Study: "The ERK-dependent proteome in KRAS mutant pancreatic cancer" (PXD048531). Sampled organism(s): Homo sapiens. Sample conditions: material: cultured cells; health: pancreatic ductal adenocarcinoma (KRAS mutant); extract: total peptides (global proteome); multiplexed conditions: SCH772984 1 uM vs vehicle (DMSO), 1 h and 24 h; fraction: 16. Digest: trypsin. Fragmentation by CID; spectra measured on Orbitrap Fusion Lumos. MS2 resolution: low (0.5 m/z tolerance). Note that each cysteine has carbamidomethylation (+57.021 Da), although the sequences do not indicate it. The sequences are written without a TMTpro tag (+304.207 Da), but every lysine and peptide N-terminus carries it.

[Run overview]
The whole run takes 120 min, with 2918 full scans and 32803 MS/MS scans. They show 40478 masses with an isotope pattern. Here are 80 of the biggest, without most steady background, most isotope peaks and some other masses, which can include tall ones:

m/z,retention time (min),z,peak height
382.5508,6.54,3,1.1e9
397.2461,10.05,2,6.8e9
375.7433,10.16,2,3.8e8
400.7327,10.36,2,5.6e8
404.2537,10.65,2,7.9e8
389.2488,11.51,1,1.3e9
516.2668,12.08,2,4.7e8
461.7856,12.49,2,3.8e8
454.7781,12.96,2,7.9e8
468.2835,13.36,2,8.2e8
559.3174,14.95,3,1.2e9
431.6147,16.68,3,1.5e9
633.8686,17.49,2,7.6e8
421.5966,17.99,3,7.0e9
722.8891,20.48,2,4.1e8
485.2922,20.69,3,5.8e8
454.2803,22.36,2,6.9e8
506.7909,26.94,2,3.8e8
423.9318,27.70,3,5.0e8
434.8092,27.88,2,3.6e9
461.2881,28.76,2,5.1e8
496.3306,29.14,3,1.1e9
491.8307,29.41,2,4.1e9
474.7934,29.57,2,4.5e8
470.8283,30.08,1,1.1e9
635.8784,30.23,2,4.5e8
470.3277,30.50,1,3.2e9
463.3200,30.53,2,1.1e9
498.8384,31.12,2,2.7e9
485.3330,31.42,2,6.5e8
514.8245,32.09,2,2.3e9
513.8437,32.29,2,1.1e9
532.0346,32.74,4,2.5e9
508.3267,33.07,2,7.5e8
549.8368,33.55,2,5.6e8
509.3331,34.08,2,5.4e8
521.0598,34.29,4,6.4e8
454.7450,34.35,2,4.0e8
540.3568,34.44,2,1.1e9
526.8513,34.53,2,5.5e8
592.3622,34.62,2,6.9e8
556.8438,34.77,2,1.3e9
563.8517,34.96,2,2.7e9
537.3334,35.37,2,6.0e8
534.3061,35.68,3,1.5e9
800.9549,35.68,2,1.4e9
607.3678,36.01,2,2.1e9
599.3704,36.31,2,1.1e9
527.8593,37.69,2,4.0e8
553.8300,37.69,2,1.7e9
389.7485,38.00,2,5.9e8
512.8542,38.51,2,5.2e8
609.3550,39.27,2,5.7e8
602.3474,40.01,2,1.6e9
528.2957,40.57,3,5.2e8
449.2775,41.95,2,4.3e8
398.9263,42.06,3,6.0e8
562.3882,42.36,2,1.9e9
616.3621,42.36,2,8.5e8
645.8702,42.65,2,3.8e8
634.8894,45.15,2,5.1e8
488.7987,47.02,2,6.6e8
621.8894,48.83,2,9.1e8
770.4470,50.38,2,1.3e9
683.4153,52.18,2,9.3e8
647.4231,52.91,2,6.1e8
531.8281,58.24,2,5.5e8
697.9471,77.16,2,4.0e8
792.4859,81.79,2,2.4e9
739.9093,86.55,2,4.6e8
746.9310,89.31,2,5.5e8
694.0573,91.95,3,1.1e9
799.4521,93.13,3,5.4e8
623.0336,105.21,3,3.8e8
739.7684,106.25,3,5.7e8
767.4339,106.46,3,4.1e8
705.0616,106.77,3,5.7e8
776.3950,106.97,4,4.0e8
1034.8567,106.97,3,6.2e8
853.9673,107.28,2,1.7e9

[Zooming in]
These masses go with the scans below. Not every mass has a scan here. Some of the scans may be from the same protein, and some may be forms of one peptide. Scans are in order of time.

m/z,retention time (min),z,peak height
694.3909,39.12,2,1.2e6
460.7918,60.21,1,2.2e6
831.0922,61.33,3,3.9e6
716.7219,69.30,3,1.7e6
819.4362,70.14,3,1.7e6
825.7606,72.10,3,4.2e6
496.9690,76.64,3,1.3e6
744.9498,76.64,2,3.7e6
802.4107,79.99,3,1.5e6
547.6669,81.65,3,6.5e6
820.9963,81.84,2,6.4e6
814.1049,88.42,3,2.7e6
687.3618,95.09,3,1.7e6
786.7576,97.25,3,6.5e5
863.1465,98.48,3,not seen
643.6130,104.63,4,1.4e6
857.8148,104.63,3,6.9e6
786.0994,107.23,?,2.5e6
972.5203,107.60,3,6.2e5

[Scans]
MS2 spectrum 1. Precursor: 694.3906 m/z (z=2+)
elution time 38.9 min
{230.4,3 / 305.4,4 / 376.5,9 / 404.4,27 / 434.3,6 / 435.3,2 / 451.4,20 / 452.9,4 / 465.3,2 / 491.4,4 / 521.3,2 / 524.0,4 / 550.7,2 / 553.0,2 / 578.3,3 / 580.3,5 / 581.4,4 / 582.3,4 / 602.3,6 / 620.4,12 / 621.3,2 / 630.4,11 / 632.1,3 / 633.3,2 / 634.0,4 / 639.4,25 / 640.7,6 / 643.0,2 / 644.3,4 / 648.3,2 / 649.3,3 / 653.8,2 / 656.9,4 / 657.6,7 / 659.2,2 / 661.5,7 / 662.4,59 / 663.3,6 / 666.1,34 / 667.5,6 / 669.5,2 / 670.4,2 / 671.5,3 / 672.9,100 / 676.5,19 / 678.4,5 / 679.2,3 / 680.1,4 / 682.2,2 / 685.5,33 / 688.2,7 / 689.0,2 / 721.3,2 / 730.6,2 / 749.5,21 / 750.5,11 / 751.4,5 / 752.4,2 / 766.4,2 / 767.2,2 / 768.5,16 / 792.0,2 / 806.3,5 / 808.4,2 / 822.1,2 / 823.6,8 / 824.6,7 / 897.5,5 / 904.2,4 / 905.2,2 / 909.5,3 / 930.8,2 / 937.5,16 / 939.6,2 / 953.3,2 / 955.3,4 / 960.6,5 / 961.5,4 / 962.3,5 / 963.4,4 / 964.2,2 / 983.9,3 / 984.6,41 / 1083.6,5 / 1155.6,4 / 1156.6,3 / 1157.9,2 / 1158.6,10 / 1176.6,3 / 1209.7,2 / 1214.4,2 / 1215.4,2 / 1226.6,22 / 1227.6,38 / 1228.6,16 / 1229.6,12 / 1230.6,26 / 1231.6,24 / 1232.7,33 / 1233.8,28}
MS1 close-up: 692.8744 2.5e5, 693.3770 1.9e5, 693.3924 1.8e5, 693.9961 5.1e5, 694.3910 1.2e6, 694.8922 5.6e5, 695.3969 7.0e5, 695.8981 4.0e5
Rank 1: VSEEGMK - 99%
Protein: Tyrosine-protein phosphatase non-receptor type 23 (PTPN23, Q9H3S7)
Marked peaks:
- y1 +K, 451.4
- y2 +M, 582.3
- y3 +G, 639.4
- y4 +E, 768.5
- y5 +E, 897.5
- y6 +S, 984.6
- b1 +V, 404.4
- b2 +S, 491.4
- b3 +E, 620.4
- b4 +E, 749.5
- b6 +GM, 937.5
- y1-NH3, 434.3
- p-H2O++, 685.5
- y1-NH3 isotope, 435.3
- b3 isotope, 621.3

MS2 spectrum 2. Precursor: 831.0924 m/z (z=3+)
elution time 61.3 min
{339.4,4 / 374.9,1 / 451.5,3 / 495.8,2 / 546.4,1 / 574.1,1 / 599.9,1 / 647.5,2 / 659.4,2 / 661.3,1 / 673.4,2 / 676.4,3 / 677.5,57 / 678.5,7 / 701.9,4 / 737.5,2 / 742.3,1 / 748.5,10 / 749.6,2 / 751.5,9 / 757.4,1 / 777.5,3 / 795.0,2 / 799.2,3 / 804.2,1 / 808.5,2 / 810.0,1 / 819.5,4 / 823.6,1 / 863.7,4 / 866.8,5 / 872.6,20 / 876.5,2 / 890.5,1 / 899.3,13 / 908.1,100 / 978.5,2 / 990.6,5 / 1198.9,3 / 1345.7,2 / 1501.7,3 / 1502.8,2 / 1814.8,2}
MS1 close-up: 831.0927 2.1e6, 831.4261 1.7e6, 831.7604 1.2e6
Rank 1: GALDTTDGYM[Oxidation]GVNQAPEK - 99%
Protein: Microtubule-actin cross-linking factor 1, isoforms 1/2/3/4/5 (MACF1, Q9UPN3)
Marked peaks:
- y1 +K, 451.5
- y3 +PE, 677.5
- y3++, 339.4
- y4 +A, 748.5
- y6 +NQ, 990.6
- y9++ +M[Oxidation]GV, 647.5
- b3 +GAL, 546.4
- b7, 978.5
- b10 +GYM[Oxidation], 1345.7
- b10++, 673.4
- b11++ +G, 701.9
- b12 +V, 1501.7
- b12++, 751.5
- b14++ +NQ, 872.6
- b15++ +A, 908.1
- b15-H2O++ or b15-NH3++, 899.3
- y3 isotope, 678.5
- y4 isotope, 749.6
- b12 isotope, 1502.8

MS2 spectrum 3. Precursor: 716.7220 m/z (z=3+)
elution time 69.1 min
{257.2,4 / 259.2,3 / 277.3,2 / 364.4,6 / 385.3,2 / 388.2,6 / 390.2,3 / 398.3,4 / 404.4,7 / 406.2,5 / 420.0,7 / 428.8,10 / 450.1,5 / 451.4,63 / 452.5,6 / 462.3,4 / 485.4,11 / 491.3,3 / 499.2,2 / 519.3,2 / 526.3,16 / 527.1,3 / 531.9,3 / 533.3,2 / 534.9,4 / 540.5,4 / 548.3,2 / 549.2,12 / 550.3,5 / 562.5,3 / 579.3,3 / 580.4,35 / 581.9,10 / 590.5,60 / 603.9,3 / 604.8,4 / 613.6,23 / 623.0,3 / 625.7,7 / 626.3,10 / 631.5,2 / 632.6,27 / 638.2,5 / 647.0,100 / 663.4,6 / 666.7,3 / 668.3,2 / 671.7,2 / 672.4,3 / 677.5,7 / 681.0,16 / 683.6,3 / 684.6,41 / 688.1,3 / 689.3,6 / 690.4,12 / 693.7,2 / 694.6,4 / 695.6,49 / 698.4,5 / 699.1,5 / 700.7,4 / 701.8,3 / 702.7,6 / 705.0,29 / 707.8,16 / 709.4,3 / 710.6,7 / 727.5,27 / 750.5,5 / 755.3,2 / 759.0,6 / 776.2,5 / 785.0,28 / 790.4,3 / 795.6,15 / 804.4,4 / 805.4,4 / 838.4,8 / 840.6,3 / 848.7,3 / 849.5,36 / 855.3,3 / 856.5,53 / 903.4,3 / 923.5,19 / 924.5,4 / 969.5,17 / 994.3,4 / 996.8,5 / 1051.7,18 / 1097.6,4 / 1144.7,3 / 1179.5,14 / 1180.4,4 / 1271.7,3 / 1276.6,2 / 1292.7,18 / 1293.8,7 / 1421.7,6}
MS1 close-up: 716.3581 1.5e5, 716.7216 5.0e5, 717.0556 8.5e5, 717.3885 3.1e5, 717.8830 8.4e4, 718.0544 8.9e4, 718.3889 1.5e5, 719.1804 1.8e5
Rank 1: VEVYQQQIEM[Oxidation]EK - 99%
Protein: Microtubule-actin cross-linking factor 1, isoforms 1/2/3/4/5 (MACF1, Q9UPN3)
Marked peaks:
- y1 +K, 451.4
- y2 +E, 580.4
- y3 +M[Oxidation], 727.5
- y4 +E, 856.5
- y4++, 428.8
- y5 +I, 969.5
- y5++, 485.4
- y6 +Q, 1097.6
- y6++, 549.2
- y7++ +Q, 613.6
- y8++ +Q, 677.5
- y9++ +Y, 759.0
- b1 +V, 404.4
- b2 +E, 533.3
- b3 +V, 632.6
- b4 +Y, 795.6
- b5 +Q, 923.5
- b6 +Q, 1051.7
- b6++, 526.3
- b7++ +Q, 590.5
- b8 +I, 1292.7
- b8++, 647.0
- b9 +E, 1421.7
- b10++ +M[Oxidation], 785.0
- b11++ +E, 849.5
- y3-H2O, 709.4
- y1 isotope, 452.5
- b5 isotope, 924.5
- b8 isotope, 1293.8

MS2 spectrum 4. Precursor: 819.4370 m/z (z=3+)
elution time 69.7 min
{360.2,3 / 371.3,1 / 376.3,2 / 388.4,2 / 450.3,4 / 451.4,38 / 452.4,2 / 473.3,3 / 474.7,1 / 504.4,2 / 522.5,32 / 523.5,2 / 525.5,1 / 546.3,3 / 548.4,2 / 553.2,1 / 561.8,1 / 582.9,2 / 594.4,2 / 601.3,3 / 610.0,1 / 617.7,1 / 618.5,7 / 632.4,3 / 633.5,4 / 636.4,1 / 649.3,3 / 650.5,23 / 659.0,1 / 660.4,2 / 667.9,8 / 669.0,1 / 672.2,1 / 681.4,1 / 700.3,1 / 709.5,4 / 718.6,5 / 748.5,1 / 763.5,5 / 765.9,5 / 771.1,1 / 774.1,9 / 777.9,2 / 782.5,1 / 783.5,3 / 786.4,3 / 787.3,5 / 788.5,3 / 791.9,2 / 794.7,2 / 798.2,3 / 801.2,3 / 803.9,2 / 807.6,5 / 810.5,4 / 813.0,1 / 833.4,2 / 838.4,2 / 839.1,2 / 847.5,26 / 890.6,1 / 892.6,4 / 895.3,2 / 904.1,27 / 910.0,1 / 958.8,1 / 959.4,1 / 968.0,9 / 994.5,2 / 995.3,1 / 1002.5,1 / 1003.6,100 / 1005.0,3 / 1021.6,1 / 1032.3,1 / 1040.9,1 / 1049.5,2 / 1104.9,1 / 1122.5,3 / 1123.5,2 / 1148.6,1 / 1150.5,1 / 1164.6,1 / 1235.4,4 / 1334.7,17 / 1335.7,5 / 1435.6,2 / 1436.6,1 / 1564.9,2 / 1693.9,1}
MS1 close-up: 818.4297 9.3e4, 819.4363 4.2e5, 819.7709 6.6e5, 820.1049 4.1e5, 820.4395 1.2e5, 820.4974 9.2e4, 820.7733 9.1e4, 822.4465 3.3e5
Rank 1: AGINQNM[Oxidation]DAVTEELQAK - 99%
Protein: Microtubule-actin cross-linking factor 1, isoforms 1/2/3/4/5 (MACF1, Q9UPN3)
Marked peaks:
- y1 +K, 451.4
- y2 +A, 522.5
- y3 +Q, 650.5
- y4 +L, 763.5
- y5 +E, 892.6
- y7 +TE, 1122.5
- b1 +A, 376.3
- b3 +GI, 546.3
- b8++, 582.9
- b9++ +A, 618.5
- b10 +V, 1334.7
- b10++, 667.9
- b11++ +T, 718.6
- b12 +E, 1564.9
- b13++ +E, 847.5
- b14++ +L, 904.1
- b15++ +Q, 968.0
- b16++ +A, 1003.6
- y2-H2O, 504.4
- y3-NH3, 633.5
- b11-H2O++, 709.5
- b12-H2O++, 774.1
- y1 isotope, 452.4
- y2 isotope, 523.5
- y7 isotope, 1123.5
- b10 isotope, 1335.7

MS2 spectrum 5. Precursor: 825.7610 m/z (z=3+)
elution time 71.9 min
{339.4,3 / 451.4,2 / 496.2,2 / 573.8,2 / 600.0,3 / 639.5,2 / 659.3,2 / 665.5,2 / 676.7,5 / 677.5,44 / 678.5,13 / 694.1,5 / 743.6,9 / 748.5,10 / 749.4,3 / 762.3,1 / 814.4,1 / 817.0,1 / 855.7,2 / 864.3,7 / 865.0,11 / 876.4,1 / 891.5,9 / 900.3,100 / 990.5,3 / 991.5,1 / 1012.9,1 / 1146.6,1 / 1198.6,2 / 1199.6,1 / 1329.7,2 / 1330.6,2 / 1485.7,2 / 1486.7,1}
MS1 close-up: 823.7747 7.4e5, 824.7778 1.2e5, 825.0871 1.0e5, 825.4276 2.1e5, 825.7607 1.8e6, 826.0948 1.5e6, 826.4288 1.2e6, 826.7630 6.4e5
Relative to scan 2, this peptide measures about 15.99 Da lighter. Shared peaks include scan 2's y1, y3, y3++, y4 and y6. Moved by the same mass, divided by the ion's charge: scan 2's b11++ to 694.1, b12 to 1485.7, b12++ to 743.6, b14++ to 864.3, b15++ to 900.3.
Rank 1: GALDTTDGYMGVNQAPEK - 99%
Protein: Microtubule-actin cross-linking factor 1, isoforms 1/2/3/4/5 (MACF1, Q9UPN3)
Marked peaks:
- y1 +K, 451.4
- y3 +PE, 677.5
- y3++, 339.4
- y4 +A, 748.5
- y6 +NQ, 990.5
- b9, 1198.6
- b9++, 600.0
- b11++ +MG, 694.1
- b12 +V, 1485.7
- b12++, 743.6
- b14++ +NQ, 864.3
- b15++ +A, 900.3
- y3 isotope, 678.5
- y6 isotope, 991.5
- b9 isotope, 1199.6
- b12 isotope, 1486.7

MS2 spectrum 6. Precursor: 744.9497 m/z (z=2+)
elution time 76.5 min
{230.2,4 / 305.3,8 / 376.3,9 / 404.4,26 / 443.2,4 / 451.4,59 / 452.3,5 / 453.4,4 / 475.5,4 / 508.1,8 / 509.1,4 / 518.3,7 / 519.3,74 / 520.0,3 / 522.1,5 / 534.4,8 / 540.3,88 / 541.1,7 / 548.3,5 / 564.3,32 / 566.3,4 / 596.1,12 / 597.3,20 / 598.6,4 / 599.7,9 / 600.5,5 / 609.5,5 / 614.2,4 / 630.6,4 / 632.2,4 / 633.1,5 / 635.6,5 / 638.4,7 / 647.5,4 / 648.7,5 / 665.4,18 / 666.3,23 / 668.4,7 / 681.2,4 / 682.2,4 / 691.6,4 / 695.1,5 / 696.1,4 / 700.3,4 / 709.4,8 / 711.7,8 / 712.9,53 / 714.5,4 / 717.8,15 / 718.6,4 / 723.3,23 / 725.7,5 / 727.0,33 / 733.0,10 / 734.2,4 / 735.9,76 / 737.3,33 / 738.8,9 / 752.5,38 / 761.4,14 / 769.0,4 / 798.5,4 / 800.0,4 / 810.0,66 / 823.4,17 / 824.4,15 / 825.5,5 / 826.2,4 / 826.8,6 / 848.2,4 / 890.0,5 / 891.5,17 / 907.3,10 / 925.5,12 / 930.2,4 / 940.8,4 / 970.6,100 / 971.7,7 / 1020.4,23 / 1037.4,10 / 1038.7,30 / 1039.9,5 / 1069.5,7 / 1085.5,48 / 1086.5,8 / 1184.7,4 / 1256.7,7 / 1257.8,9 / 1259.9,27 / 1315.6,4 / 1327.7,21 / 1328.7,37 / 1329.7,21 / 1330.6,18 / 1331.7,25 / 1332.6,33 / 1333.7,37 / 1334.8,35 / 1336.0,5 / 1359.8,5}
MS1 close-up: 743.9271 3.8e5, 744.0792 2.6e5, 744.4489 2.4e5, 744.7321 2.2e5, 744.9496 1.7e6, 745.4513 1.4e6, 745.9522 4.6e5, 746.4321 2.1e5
Rank 1: VDFASTLK - 99%
Protein: Microtubule-actin cross-linking factor 1, isoforms 1/2/3/4/5 (MACF1, Q9UPN3)
Marked peaks:
- y1 +K, 451.4
- y2 +L, 564.3
- y3 +T, 665.4
- y4 +S, 752.5
- y5 +A, 823.4
- y6 +F, 970.6
- y7 +D, 1085.5
- b1 +V, 404.4
- b2 +D, 519.3
- b3 +F, 666.3
- b4 +A, 737.3
- b6 +ST, 925.5
- b7 +L, 1038.7
- b7-H2O, 1020.4
- a1, 376.3
- a3, 638.4
- a4, 709.4
- p-H2O++, 735.9
- y1 isotope, 452.3
- y6 isotope, 971.7
- y7 isotope, 1086.5

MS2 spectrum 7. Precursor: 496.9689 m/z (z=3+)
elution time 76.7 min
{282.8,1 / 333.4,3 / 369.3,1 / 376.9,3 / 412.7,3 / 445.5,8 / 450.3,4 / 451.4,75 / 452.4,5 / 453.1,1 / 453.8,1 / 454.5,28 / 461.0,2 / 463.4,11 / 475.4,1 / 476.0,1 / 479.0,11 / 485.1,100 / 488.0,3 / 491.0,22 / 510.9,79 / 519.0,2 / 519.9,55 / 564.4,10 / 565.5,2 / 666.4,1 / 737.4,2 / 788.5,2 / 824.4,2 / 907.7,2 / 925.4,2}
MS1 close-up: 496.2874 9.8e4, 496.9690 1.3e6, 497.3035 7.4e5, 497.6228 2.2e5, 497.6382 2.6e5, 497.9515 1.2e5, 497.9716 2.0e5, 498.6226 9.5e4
Same neutral mass as scan 6, at another charge and at about the same time. Recurring here: scan 6's b3, b4, b6, y1 and y2.
Rank 1: VDFASTLK - 98%
Protein: Microtubule-actin cross-linking factor 1, isoforms 1/2/3/4/5 (MACF1, Q9UPN3)
Marked peaks:
- y1 +K, 451.4
- y2 +L, 564.4
- y3++ +T, 333.4
- y4++ +S, 376.9
- b3 +VDF, 666.4
- b4 +A, 737.4
- b5 +S, 824.4
- b6 +T, 925.4
- b6++, 463.4
- b7++ +L, 519.9
- b6-H2O++, 454.5
- b7-H2O++, 510.9
- p-H2O+++, 491.0
- y1 isotope, 452.4
- y2 isotope, 565.5

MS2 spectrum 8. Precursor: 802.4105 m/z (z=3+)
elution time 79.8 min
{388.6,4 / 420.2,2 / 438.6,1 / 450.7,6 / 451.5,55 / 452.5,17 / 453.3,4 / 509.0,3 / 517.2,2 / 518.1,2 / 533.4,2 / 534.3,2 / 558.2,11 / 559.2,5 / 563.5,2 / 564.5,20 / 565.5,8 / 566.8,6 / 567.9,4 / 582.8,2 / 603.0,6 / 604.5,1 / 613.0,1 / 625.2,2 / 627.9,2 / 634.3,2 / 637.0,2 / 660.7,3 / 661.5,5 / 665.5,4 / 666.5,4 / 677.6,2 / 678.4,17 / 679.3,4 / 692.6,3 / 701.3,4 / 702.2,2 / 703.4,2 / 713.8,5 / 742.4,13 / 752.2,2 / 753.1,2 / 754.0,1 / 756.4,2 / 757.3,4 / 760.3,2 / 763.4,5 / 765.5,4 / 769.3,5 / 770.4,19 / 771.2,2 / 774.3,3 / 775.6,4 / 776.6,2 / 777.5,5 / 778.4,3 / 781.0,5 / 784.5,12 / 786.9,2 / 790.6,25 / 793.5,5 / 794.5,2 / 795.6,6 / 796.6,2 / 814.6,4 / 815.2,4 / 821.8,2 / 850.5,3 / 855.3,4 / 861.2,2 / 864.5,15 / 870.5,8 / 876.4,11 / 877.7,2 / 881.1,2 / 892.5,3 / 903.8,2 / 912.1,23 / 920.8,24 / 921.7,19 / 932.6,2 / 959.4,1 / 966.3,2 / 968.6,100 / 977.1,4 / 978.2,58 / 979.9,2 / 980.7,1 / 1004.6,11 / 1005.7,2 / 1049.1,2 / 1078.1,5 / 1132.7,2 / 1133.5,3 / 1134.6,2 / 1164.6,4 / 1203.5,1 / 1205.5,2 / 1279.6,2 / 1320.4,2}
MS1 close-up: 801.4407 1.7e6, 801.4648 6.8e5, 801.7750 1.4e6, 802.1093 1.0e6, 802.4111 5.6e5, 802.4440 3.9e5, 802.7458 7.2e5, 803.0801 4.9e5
Rank 1: DLTEIQCDM[Oxidation]SDVNLK - 99%
Protein: Microtubule-actin cross-linking factor 1, isoforms 1/2/3/4/5 (MACF1, Q9UPN3)
Marked peaks:
- y1 +K, 451.5
- y2 +L, 564.5
- y3 +N, 678.4
- y4 +V, 777.5
- y5 +D, 892.5
- y10++, 765.5
- b1 +D, 420.2
- b4 +LTE, 763.4
- b5 +I, 876.4
- b6 +Q, 1004.6
- b7 +C, 1164.6
- b12++, 864.5
- b14++ +NL, 978.2
- y3-NH3, 661.5
- y1 isotope, 452.5
- y2 isotope, 565.5
- y3 isotope, 679.3
- y4 isotope, 778.4
- b6 isotope, 1005.7

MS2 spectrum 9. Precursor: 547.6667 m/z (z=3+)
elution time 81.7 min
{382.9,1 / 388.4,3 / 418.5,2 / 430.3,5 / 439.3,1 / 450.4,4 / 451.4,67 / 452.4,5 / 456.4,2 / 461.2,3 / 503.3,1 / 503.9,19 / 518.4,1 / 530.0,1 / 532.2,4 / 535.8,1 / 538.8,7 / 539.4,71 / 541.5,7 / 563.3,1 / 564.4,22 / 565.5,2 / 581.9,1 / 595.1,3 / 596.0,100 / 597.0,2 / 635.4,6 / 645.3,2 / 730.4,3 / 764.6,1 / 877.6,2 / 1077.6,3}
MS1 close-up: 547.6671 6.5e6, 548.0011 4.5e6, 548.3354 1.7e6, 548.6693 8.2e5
Rank 1: LQPSFEALK - 99%
Protein: Microtubule-actin cross-linking factor 1, isoforms 1/2/3/4/5 (MACF1, Q9UPN3)
Marked peaks:
- y1 +K, 451.4
- y2 +L, 564.4
- y3 +A, 635.4
- y4 +E, 764.6
- y5++ +F, 456.4
- b1 +L, 418.5
- b4 +QPS, 730.4
- b5 +F, 877.6
- b6++ +E, 503.9
- b7 +A, 1077.6
- b7++, 539.4
- b8++ +L, 596.0
- b5-H2O++, 430.3
- y1 isotope, 452.4
- y2 isotope, 565.5

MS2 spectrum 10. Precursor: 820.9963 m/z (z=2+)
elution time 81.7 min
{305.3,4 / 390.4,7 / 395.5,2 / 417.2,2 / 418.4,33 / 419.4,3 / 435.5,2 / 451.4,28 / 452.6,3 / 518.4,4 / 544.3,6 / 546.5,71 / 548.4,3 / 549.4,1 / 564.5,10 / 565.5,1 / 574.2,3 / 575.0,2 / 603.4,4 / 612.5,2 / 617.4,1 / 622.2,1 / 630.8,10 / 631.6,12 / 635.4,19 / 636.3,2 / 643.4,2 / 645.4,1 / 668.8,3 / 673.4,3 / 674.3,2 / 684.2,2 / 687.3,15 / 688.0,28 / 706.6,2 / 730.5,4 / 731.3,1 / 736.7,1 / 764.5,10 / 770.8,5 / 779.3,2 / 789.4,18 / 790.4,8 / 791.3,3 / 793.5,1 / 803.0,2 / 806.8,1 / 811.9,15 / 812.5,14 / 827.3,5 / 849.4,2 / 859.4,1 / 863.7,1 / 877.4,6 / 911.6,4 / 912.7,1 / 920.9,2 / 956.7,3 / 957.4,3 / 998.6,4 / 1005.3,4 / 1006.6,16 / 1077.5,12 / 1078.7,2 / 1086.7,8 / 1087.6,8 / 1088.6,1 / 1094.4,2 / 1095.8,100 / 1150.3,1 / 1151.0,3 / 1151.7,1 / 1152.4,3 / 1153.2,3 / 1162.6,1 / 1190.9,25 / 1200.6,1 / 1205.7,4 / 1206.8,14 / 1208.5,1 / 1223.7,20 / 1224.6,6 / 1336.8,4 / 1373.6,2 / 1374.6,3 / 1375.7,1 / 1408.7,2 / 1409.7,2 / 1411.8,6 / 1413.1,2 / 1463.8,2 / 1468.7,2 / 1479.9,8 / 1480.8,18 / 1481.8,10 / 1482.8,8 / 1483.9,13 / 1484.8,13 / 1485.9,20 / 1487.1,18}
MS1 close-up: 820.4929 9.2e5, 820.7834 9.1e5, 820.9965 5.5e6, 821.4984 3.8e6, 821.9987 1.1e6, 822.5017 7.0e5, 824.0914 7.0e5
Same neutral mass as scan 9, at another charge and at about the same time. The peaks in common include that scan's b1, b4, b5, b7, y1, y2, y3 and y4.
Rank 1: LQPSFEALK - 99%
Protein: Microtubule-actin cross-linking factor 1, isoforms 1/2/3/4/5 (MACF1, Q9UPN3)
Marked peaks:
- y1 +K, 451.4
- y2 +L, 564.5
- y3 +A, 635.4
- y4 +E, 764.5
- y5 +F, 911.6
- y6 +S, 998.6
- y7 +P, 1095.8
- y7++, 548.4
- y8 +Q, 1223.7
- b1 +L, 418.4
- b4 +QPS, 730.5
- b5 +F, 877.4
- b6 +E, 1006.6
- b7 +A, 1077.5
- b8 +L, 1190.9
- y8-H2O, 1205.7
- a1, 390.4
- a2, 518.4
- b2 or y2-H2O, 546.5
- p-H2O++, 811.9
- b1 isotope, 419.4
- y2 isotope, 565.5
- y3 isotope, 636.3
- b4 isotope, 731.3
- y5 isotope, 912.7
- y8 isotope, 1224.6

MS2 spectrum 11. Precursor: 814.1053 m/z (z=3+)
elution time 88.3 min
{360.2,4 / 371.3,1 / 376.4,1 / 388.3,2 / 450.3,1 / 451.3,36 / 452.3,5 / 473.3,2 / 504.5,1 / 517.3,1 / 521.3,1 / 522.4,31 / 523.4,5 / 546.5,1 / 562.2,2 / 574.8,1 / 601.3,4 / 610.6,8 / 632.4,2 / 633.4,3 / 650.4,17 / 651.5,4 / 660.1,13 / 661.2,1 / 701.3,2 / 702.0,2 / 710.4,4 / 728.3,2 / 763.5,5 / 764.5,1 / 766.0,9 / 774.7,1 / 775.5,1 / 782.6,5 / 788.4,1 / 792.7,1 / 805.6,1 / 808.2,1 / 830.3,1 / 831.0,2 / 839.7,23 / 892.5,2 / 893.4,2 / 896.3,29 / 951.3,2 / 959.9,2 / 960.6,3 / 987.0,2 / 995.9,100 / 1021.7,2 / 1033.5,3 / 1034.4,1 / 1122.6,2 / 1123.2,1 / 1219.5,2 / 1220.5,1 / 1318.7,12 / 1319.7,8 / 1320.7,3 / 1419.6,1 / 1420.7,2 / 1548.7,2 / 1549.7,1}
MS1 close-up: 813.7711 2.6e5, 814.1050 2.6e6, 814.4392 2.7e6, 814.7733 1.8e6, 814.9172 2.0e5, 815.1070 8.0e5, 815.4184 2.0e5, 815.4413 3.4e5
Against scan 4, this peptide measures about 16.00 Da lighter. The peaks in common include scan 4's y1, y2, y3 and y4. Moved by the same mass, divided by the ion's charge: scan 4's b9++ to 610.6, b10 to 1318.7, b10++ to 660.1, b11++ to 710.4, b12 to 1548.7.
Rank 1: AGINQNMDAVTEELQAK - 99%
Protein: Microtubule-actin cross-linking factor 1, isoforms 1/2/3/4/5 (MACF1, Q9UPN3)
Marked peaks:
- y1 +K, 451.3
- y2 +A, 522.4
- y3 +Q, 650.4
- y4 +L, 763.5
- b7, 1033.5
- b9++ +DA, 610.6
- b10 +V, 1318.7
- b10++, 660.1
- b11++ +T, 710.4
- b12 +E, 1548.7
- b13++ +E, 839.7
- b14++ +L, 896.3
- b15++ +Q, 959.9
- b16++ +A, 995.9
- y3-NH3, 633.4
- b9-H2O++, 601.3
- b12-H2O++, 766.0
- y1 isotope, 452.3
- y2 isotope, 523.4
- y3 isotope, 651.5
- y4 isotope, 764.5
- b7 isotope, 1034.4
- b10 isotope, 1319.7
- b12 isotope, 1549.7

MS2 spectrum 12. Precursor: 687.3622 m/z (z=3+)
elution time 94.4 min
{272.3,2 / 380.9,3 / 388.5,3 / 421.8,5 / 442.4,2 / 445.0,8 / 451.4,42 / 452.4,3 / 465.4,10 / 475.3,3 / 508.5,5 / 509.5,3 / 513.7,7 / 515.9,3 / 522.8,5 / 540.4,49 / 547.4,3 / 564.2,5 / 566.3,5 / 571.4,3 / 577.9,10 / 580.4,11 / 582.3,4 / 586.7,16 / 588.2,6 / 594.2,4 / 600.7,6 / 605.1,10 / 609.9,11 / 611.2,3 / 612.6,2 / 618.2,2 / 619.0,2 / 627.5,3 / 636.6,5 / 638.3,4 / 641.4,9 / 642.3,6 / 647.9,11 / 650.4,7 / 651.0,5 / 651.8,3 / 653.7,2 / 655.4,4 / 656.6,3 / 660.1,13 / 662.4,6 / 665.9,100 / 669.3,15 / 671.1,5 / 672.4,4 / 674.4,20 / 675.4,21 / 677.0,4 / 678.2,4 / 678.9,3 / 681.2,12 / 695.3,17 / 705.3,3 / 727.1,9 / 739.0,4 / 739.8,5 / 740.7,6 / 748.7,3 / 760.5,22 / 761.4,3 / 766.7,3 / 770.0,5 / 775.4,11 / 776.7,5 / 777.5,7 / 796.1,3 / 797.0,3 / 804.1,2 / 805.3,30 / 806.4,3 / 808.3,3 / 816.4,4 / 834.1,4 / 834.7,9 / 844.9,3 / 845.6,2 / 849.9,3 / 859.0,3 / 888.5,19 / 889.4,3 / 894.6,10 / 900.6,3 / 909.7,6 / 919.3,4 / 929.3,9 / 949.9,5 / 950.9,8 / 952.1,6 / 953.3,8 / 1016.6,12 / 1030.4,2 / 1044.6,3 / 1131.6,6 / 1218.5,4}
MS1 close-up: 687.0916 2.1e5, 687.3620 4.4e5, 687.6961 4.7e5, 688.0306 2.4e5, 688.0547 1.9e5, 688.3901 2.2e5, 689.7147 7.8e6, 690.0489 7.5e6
Rank 1: LEDLLQDSM[Oxidation]DEK - 99%
Protein: Microtubule-actin cross-linking factor 1, isoforms 1/2/3/4/5 (MACF1, Q9UPN3)
Marked peaks:
- y1 +K, 451.4
- y2 +E, 580.4
- y3 +D, 695.3
- y5 +SM[Oxidation], 929.3
- y5++, 465.4
- y6++ +D, 522.8
- y7++ +Q, 586.7
- b2 +LE, 547.4
- b3 +D, 662.4
- b4 +L, 775.4
- b5 +L, 888.5
- b6 +Q, 1016.6
- b7 +D, 1131.6
- b8 +S, 1218.5
- b8++, 609.9
- b11++ +M[Oxidation]DE, 805.3
- y7-H2O++, 577.9
- b9-H2O++, 674.4
- y1 isotope, 452.4
- b5 isotope, 889.4

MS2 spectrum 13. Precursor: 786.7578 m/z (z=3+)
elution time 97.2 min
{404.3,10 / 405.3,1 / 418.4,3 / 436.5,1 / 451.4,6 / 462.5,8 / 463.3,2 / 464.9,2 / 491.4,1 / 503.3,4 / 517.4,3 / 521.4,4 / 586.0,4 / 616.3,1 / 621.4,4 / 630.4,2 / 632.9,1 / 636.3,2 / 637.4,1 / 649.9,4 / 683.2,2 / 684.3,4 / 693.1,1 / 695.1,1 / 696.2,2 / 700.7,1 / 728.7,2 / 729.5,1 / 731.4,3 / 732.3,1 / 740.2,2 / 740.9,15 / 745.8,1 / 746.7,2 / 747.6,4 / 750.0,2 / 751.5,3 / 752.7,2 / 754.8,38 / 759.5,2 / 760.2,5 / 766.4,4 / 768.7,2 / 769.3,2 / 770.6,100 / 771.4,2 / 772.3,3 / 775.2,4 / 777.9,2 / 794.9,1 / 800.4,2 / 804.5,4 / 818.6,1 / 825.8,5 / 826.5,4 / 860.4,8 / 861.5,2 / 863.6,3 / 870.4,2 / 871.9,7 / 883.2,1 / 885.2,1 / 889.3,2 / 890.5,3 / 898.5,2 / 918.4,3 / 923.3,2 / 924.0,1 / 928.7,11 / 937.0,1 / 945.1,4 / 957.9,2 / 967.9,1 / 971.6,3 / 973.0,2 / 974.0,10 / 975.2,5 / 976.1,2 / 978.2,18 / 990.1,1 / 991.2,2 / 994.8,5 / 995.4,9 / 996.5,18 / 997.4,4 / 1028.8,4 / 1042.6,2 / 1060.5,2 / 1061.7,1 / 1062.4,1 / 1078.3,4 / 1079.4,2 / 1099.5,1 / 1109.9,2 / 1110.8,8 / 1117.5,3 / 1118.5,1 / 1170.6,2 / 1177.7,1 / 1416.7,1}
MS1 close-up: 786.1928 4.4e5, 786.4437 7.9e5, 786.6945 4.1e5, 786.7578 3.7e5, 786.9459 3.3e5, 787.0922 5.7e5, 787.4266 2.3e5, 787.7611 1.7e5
Rank 1: ANPNVAGLEAGSIEDIVTQR - 99%
Protein: Microtubule-actin cross-linking factor 1, isoforms 1/2/3/4/5 (MACF1, Q9UPN3)
Marked peaks:
- y3 +TQR, 404.3
- y4 +V, 503.3
- y6 +DI, 731.4
- y7 +E, 860.4
- y8 +I, 974.0
- b17++, 978.2
- b18++ +T, 1028.8
- b13-H2O++, 740.9
- a2, 462.5
- b7 or b16++, 928.7
- y3 isotope, 405.3
- y6 isotope, 732.3
- y7 isotope, 861.5

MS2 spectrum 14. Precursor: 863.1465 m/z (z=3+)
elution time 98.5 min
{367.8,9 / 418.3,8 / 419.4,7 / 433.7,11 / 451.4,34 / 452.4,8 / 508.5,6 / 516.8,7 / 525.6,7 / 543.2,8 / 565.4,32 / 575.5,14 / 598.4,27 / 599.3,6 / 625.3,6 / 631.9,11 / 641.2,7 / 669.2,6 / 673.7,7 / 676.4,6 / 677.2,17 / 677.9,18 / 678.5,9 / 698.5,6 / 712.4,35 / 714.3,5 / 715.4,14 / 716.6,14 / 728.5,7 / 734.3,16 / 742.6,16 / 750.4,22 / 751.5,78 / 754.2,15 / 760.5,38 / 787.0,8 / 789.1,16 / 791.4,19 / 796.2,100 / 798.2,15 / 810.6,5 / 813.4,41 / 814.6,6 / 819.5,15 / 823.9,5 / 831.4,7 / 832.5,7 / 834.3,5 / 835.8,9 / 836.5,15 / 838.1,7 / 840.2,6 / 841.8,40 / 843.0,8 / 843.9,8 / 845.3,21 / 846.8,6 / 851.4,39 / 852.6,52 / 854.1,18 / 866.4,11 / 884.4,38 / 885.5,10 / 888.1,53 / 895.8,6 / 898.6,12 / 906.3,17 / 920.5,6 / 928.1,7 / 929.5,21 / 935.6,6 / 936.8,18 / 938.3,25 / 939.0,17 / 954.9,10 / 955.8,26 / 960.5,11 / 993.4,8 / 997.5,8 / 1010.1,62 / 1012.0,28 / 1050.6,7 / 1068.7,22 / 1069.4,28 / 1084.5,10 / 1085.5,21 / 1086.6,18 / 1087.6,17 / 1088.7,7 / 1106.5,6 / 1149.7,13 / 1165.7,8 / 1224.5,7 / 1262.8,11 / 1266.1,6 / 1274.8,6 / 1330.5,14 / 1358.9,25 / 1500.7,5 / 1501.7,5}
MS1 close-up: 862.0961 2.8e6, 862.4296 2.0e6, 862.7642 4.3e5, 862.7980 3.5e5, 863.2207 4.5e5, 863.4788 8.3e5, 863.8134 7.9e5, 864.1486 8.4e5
Rank 1: QVSSLSSGVIQEALATNM[Oxidation]K - 99%
Protein: Microtubule-actin cross-linking factor 1, isoforms 1/2/3/4/5 (MACF1, Q9UPN3)
Marked peaks:
- y1 +K, 451.4
- y2 +M[Oxidation], 598.4
- y3 +N, 712.4
- y4 +T, 813.4
- y5 +A, 884.4
- y6 +L, 997.5
- y7 +A, 1068.7
- y12++, 798.2
- y13++ +S, 841.8
- b5, 819.5
- b7 +SS, 993.4
- b9 +GV, 1149.7
- b9++, 575.5
- b10 +I, 1262.8
- b10++, 631.9
- b12++ +QE, 760.5
- b13++ +A, 796.2
- b14++ +L, 852.6
- b15++ +A, 888.1
- b16++ +T, 939.0
- y5-H2O, 866.4
- y12-H2O++, 789.1
- b12-H2O++, 751.5
- b13-H2O++, 787.0
- b16-H2O++, 929.5
- y1 isotope, 452.4
- y2 isotope, 599.3
- y4 isotope, 814.6
- y5 isotope, 885.5

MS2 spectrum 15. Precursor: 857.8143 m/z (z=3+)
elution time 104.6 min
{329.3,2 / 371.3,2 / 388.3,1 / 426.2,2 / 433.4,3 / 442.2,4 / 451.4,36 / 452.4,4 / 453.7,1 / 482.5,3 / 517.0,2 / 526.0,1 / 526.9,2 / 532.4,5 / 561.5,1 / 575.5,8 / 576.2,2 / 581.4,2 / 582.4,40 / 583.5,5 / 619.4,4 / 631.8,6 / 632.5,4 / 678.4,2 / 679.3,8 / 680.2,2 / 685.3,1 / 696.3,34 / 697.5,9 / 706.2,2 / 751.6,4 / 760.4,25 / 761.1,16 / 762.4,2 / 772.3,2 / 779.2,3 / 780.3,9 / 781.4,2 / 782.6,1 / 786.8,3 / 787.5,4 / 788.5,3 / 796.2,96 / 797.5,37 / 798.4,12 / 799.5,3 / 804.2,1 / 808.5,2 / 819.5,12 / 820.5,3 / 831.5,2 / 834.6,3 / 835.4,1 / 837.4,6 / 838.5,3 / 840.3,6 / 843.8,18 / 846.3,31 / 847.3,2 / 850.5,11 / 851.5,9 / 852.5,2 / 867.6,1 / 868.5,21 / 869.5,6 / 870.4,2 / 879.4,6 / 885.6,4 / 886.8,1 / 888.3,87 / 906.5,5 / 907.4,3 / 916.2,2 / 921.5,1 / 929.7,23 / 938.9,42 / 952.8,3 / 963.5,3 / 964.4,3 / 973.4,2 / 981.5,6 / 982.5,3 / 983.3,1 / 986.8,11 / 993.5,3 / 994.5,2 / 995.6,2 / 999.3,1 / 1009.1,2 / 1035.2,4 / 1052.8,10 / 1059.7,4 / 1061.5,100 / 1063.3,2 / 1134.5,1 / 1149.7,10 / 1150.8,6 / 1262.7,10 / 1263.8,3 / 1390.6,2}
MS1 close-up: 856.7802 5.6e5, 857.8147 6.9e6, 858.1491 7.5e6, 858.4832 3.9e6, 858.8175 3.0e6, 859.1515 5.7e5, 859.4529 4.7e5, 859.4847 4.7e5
Against scan 14, this peptide measures about 16.00 Da lighter. The peaks in common include that scan's b9++, b10, b10++, b12++, b13++, b15++, b16++ and y1. Shifted by that mass: scan 14's y2 to 582.4, y3 to 696.3, y4 to 797.5, y5 to 868.5, y6 to 981.5.
Rank 1: QVSSLSSGVIQEALATNMK - 99%
Protein: Microtubule-actin cross-linking factor 1, isoforms 1/2/3/4/5 (MACF1, Q9UPN3)
Marked peaks:
- y1 +K, 451.4
- y2 +M, 582.4
- y3 +N, 696.3
- y4 +T, 797.5
- y5 +A, 868.5
- y6 +L, 981.5
- b2 +QV, 532.4
- b3 +S, 619.4
- b5 +SL, 819.5
- b6 +S, 906.5
- b7 +S, 993.5
- b9 +GV, 1149.7
- b9++, 575.5
- b10 +I, 1262.7
- b10++, 631.8
- b12++ +QE, 760.4
- b13++ +A, 796.2
- b15++ +LA, 888.3
- b16++ +T, 938.9
- b18++ +NM, 1061.5
- y4-NH3, 780.3
- y5-H2O, 850.5
- b16-H2O++, 929.7
- b17-H2O++, 986.8
- y1 isotope, 452.4
- y2 isotope, 583.5
- y3 isotope, 697.5
- y4-NH3 isotope, 781.4
- y4 isotope, 798.4
- b5 isotope, 820.5
- y5 isotope, 869.5
- b6 isotope, 907.4
- y6 isotope, 982.5
- b7 isotope, 994.5
- b9 isotope, 1150.8
- b10 isotope, 1263.8

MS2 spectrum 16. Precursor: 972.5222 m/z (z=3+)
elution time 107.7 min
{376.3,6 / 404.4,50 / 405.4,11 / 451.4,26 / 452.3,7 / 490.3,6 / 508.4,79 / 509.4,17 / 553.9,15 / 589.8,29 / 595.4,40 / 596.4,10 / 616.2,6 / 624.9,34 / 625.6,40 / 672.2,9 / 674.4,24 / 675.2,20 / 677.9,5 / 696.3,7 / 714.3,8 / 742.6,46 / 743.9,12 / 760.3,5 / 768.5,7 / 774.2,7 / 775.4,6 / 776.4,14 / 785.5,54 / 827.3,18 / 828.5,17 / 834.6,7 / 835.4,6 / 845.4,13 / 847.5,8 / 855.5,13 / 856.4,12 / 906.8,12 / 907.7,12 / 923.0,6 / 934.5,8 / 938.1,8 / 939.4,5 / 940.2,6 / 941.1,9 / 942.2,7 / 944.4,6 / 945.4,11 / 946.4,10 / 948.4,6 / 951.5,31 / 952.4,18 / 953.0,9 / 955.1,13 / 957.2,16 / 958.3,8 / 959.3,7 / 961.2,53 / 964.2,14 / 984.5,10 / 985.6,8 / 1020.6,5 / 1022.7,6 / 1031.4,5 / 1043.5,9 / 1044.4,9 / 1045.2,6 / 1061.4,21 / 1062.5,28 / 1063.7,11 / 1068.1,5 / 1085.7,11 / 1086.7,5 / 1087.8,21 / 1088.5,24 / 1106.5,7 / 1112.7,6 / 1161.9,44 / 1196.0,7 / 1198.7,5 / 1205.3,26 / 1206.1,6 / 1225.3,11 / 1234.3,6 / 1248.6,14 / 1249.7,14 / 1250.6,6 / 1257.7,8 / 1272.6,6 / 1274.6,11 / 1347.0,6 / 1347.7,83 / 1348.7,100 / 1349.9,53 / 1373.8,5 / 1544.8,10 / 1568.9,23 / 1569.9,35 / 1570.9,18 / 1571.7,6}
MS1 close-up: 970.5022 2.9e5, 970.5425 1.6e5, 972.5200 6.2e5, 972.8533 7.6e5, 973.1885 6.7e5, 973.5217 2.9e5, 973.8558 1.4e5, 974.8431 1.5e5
Rank 1: VPM[Oxidation]GSGQEAAVPVTWTEIFSGK - 99%
Protein: Tyrosine-protein phosphatase non-receptor type 23 (PTPN23, Q9H3S7)
Marked peaks:
- y1 +K, 451.4
- y2 +G, 508.4
- y3 +S, 595.4
- y4 +F, 742.6
- y5 +I, 855.5
- y6 +E, 984.5
- y7 +T, 1085.7
- y11, 1568.9
- y12++ +V, 834.6
- y17++, 1062.5
- b1 +V, 404.4
- b8, 1106.5
- b8++, 553.9
- b10 +AA, 1248.6
- b10++, 624.9
- b11 +V, 1347.7
- b11++, 674.4
- b18++, 1087.8
- y15-H2O++, 961.2
- b8-H2O, 1088.5
- a1, 376.3
- b1 isotope, 405.4
- y1 isotope, 452.3
- y2 isotope, 509.4
- y3 isotope, 596.4
- y6 isotope, 985.6
- y7 isotope, 1086.7
- b10 isotope, 1249.7

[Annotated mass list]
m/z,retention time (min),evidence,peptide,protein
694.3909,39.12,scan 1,VSEEGMK,PTPN23
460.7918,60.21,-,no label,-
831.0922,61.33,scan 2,GALDTTDGYM[Oxidation]GVNQAPEK,MACF1
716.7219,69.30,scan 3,VEVYQQQIEM[Oxidation]EK,MACF1
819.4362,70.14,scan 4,AGINQNM[Oxidation]DAVTEELQAK,MACF1
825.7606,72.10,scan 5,GALDTTDGYMGVNQAPEK,MACF1
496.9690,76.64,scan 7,VDFASTLK,MACF1
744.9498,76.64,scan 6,VDFASTLK,MACF1
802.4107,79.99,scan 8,DLTEIQCDM[Oxidation]SDVNLK,MACF1
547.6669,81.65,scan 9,LQPSFEALK,MACF1
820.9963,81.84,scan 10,LQPSFEALK,MACF1
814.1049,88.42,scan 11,AGINQNMDAVTEELQAK,MACF1
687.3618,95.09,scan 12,LEDLLQDSM[Oxidation]DEK,MACF1
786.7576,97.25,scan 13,ANPNVAGLEAGSIEDIVTQR,MACF1
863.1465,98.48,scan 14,QVSSLSSGVIQEALATNM[Oxidation]K,MACF1
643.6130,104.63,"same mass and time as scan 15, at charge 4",QVSSLSSGVIQEALATNMK,MACF1
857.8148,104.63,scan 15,QVSSLSSGVIQEALATNMK,MACF1
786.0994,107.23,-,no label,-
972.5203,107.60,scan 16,VPM[Oxidation]GSGQEAAVPVTWTEIFSGK,PTPN23

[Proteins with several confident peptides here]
- Scans 1 and 16: 2 peptides of Tyrosine-protein phosphatase non-receptor type 23 (PTPN23, Q9H3S7). These scans cover residues 82-103 and 135-141 of its 1636 residues.
- Scans 2, 3, 4, 5, 6, 7, 8, 9, 10, 11, 12, 13, 14 and 15: 9 peptides of Microtubule-actin cross-linking factor 1, isoforms 1/2/3/4/5 (MACF1, Q9UPN3). These scans cover residues 824-835, 2680-2687, 3248-3267, 3787-3804, 4139-4157, 4431-4445, 4990-5006, 5944-5952 and 6161-6172 of its 7388 residues.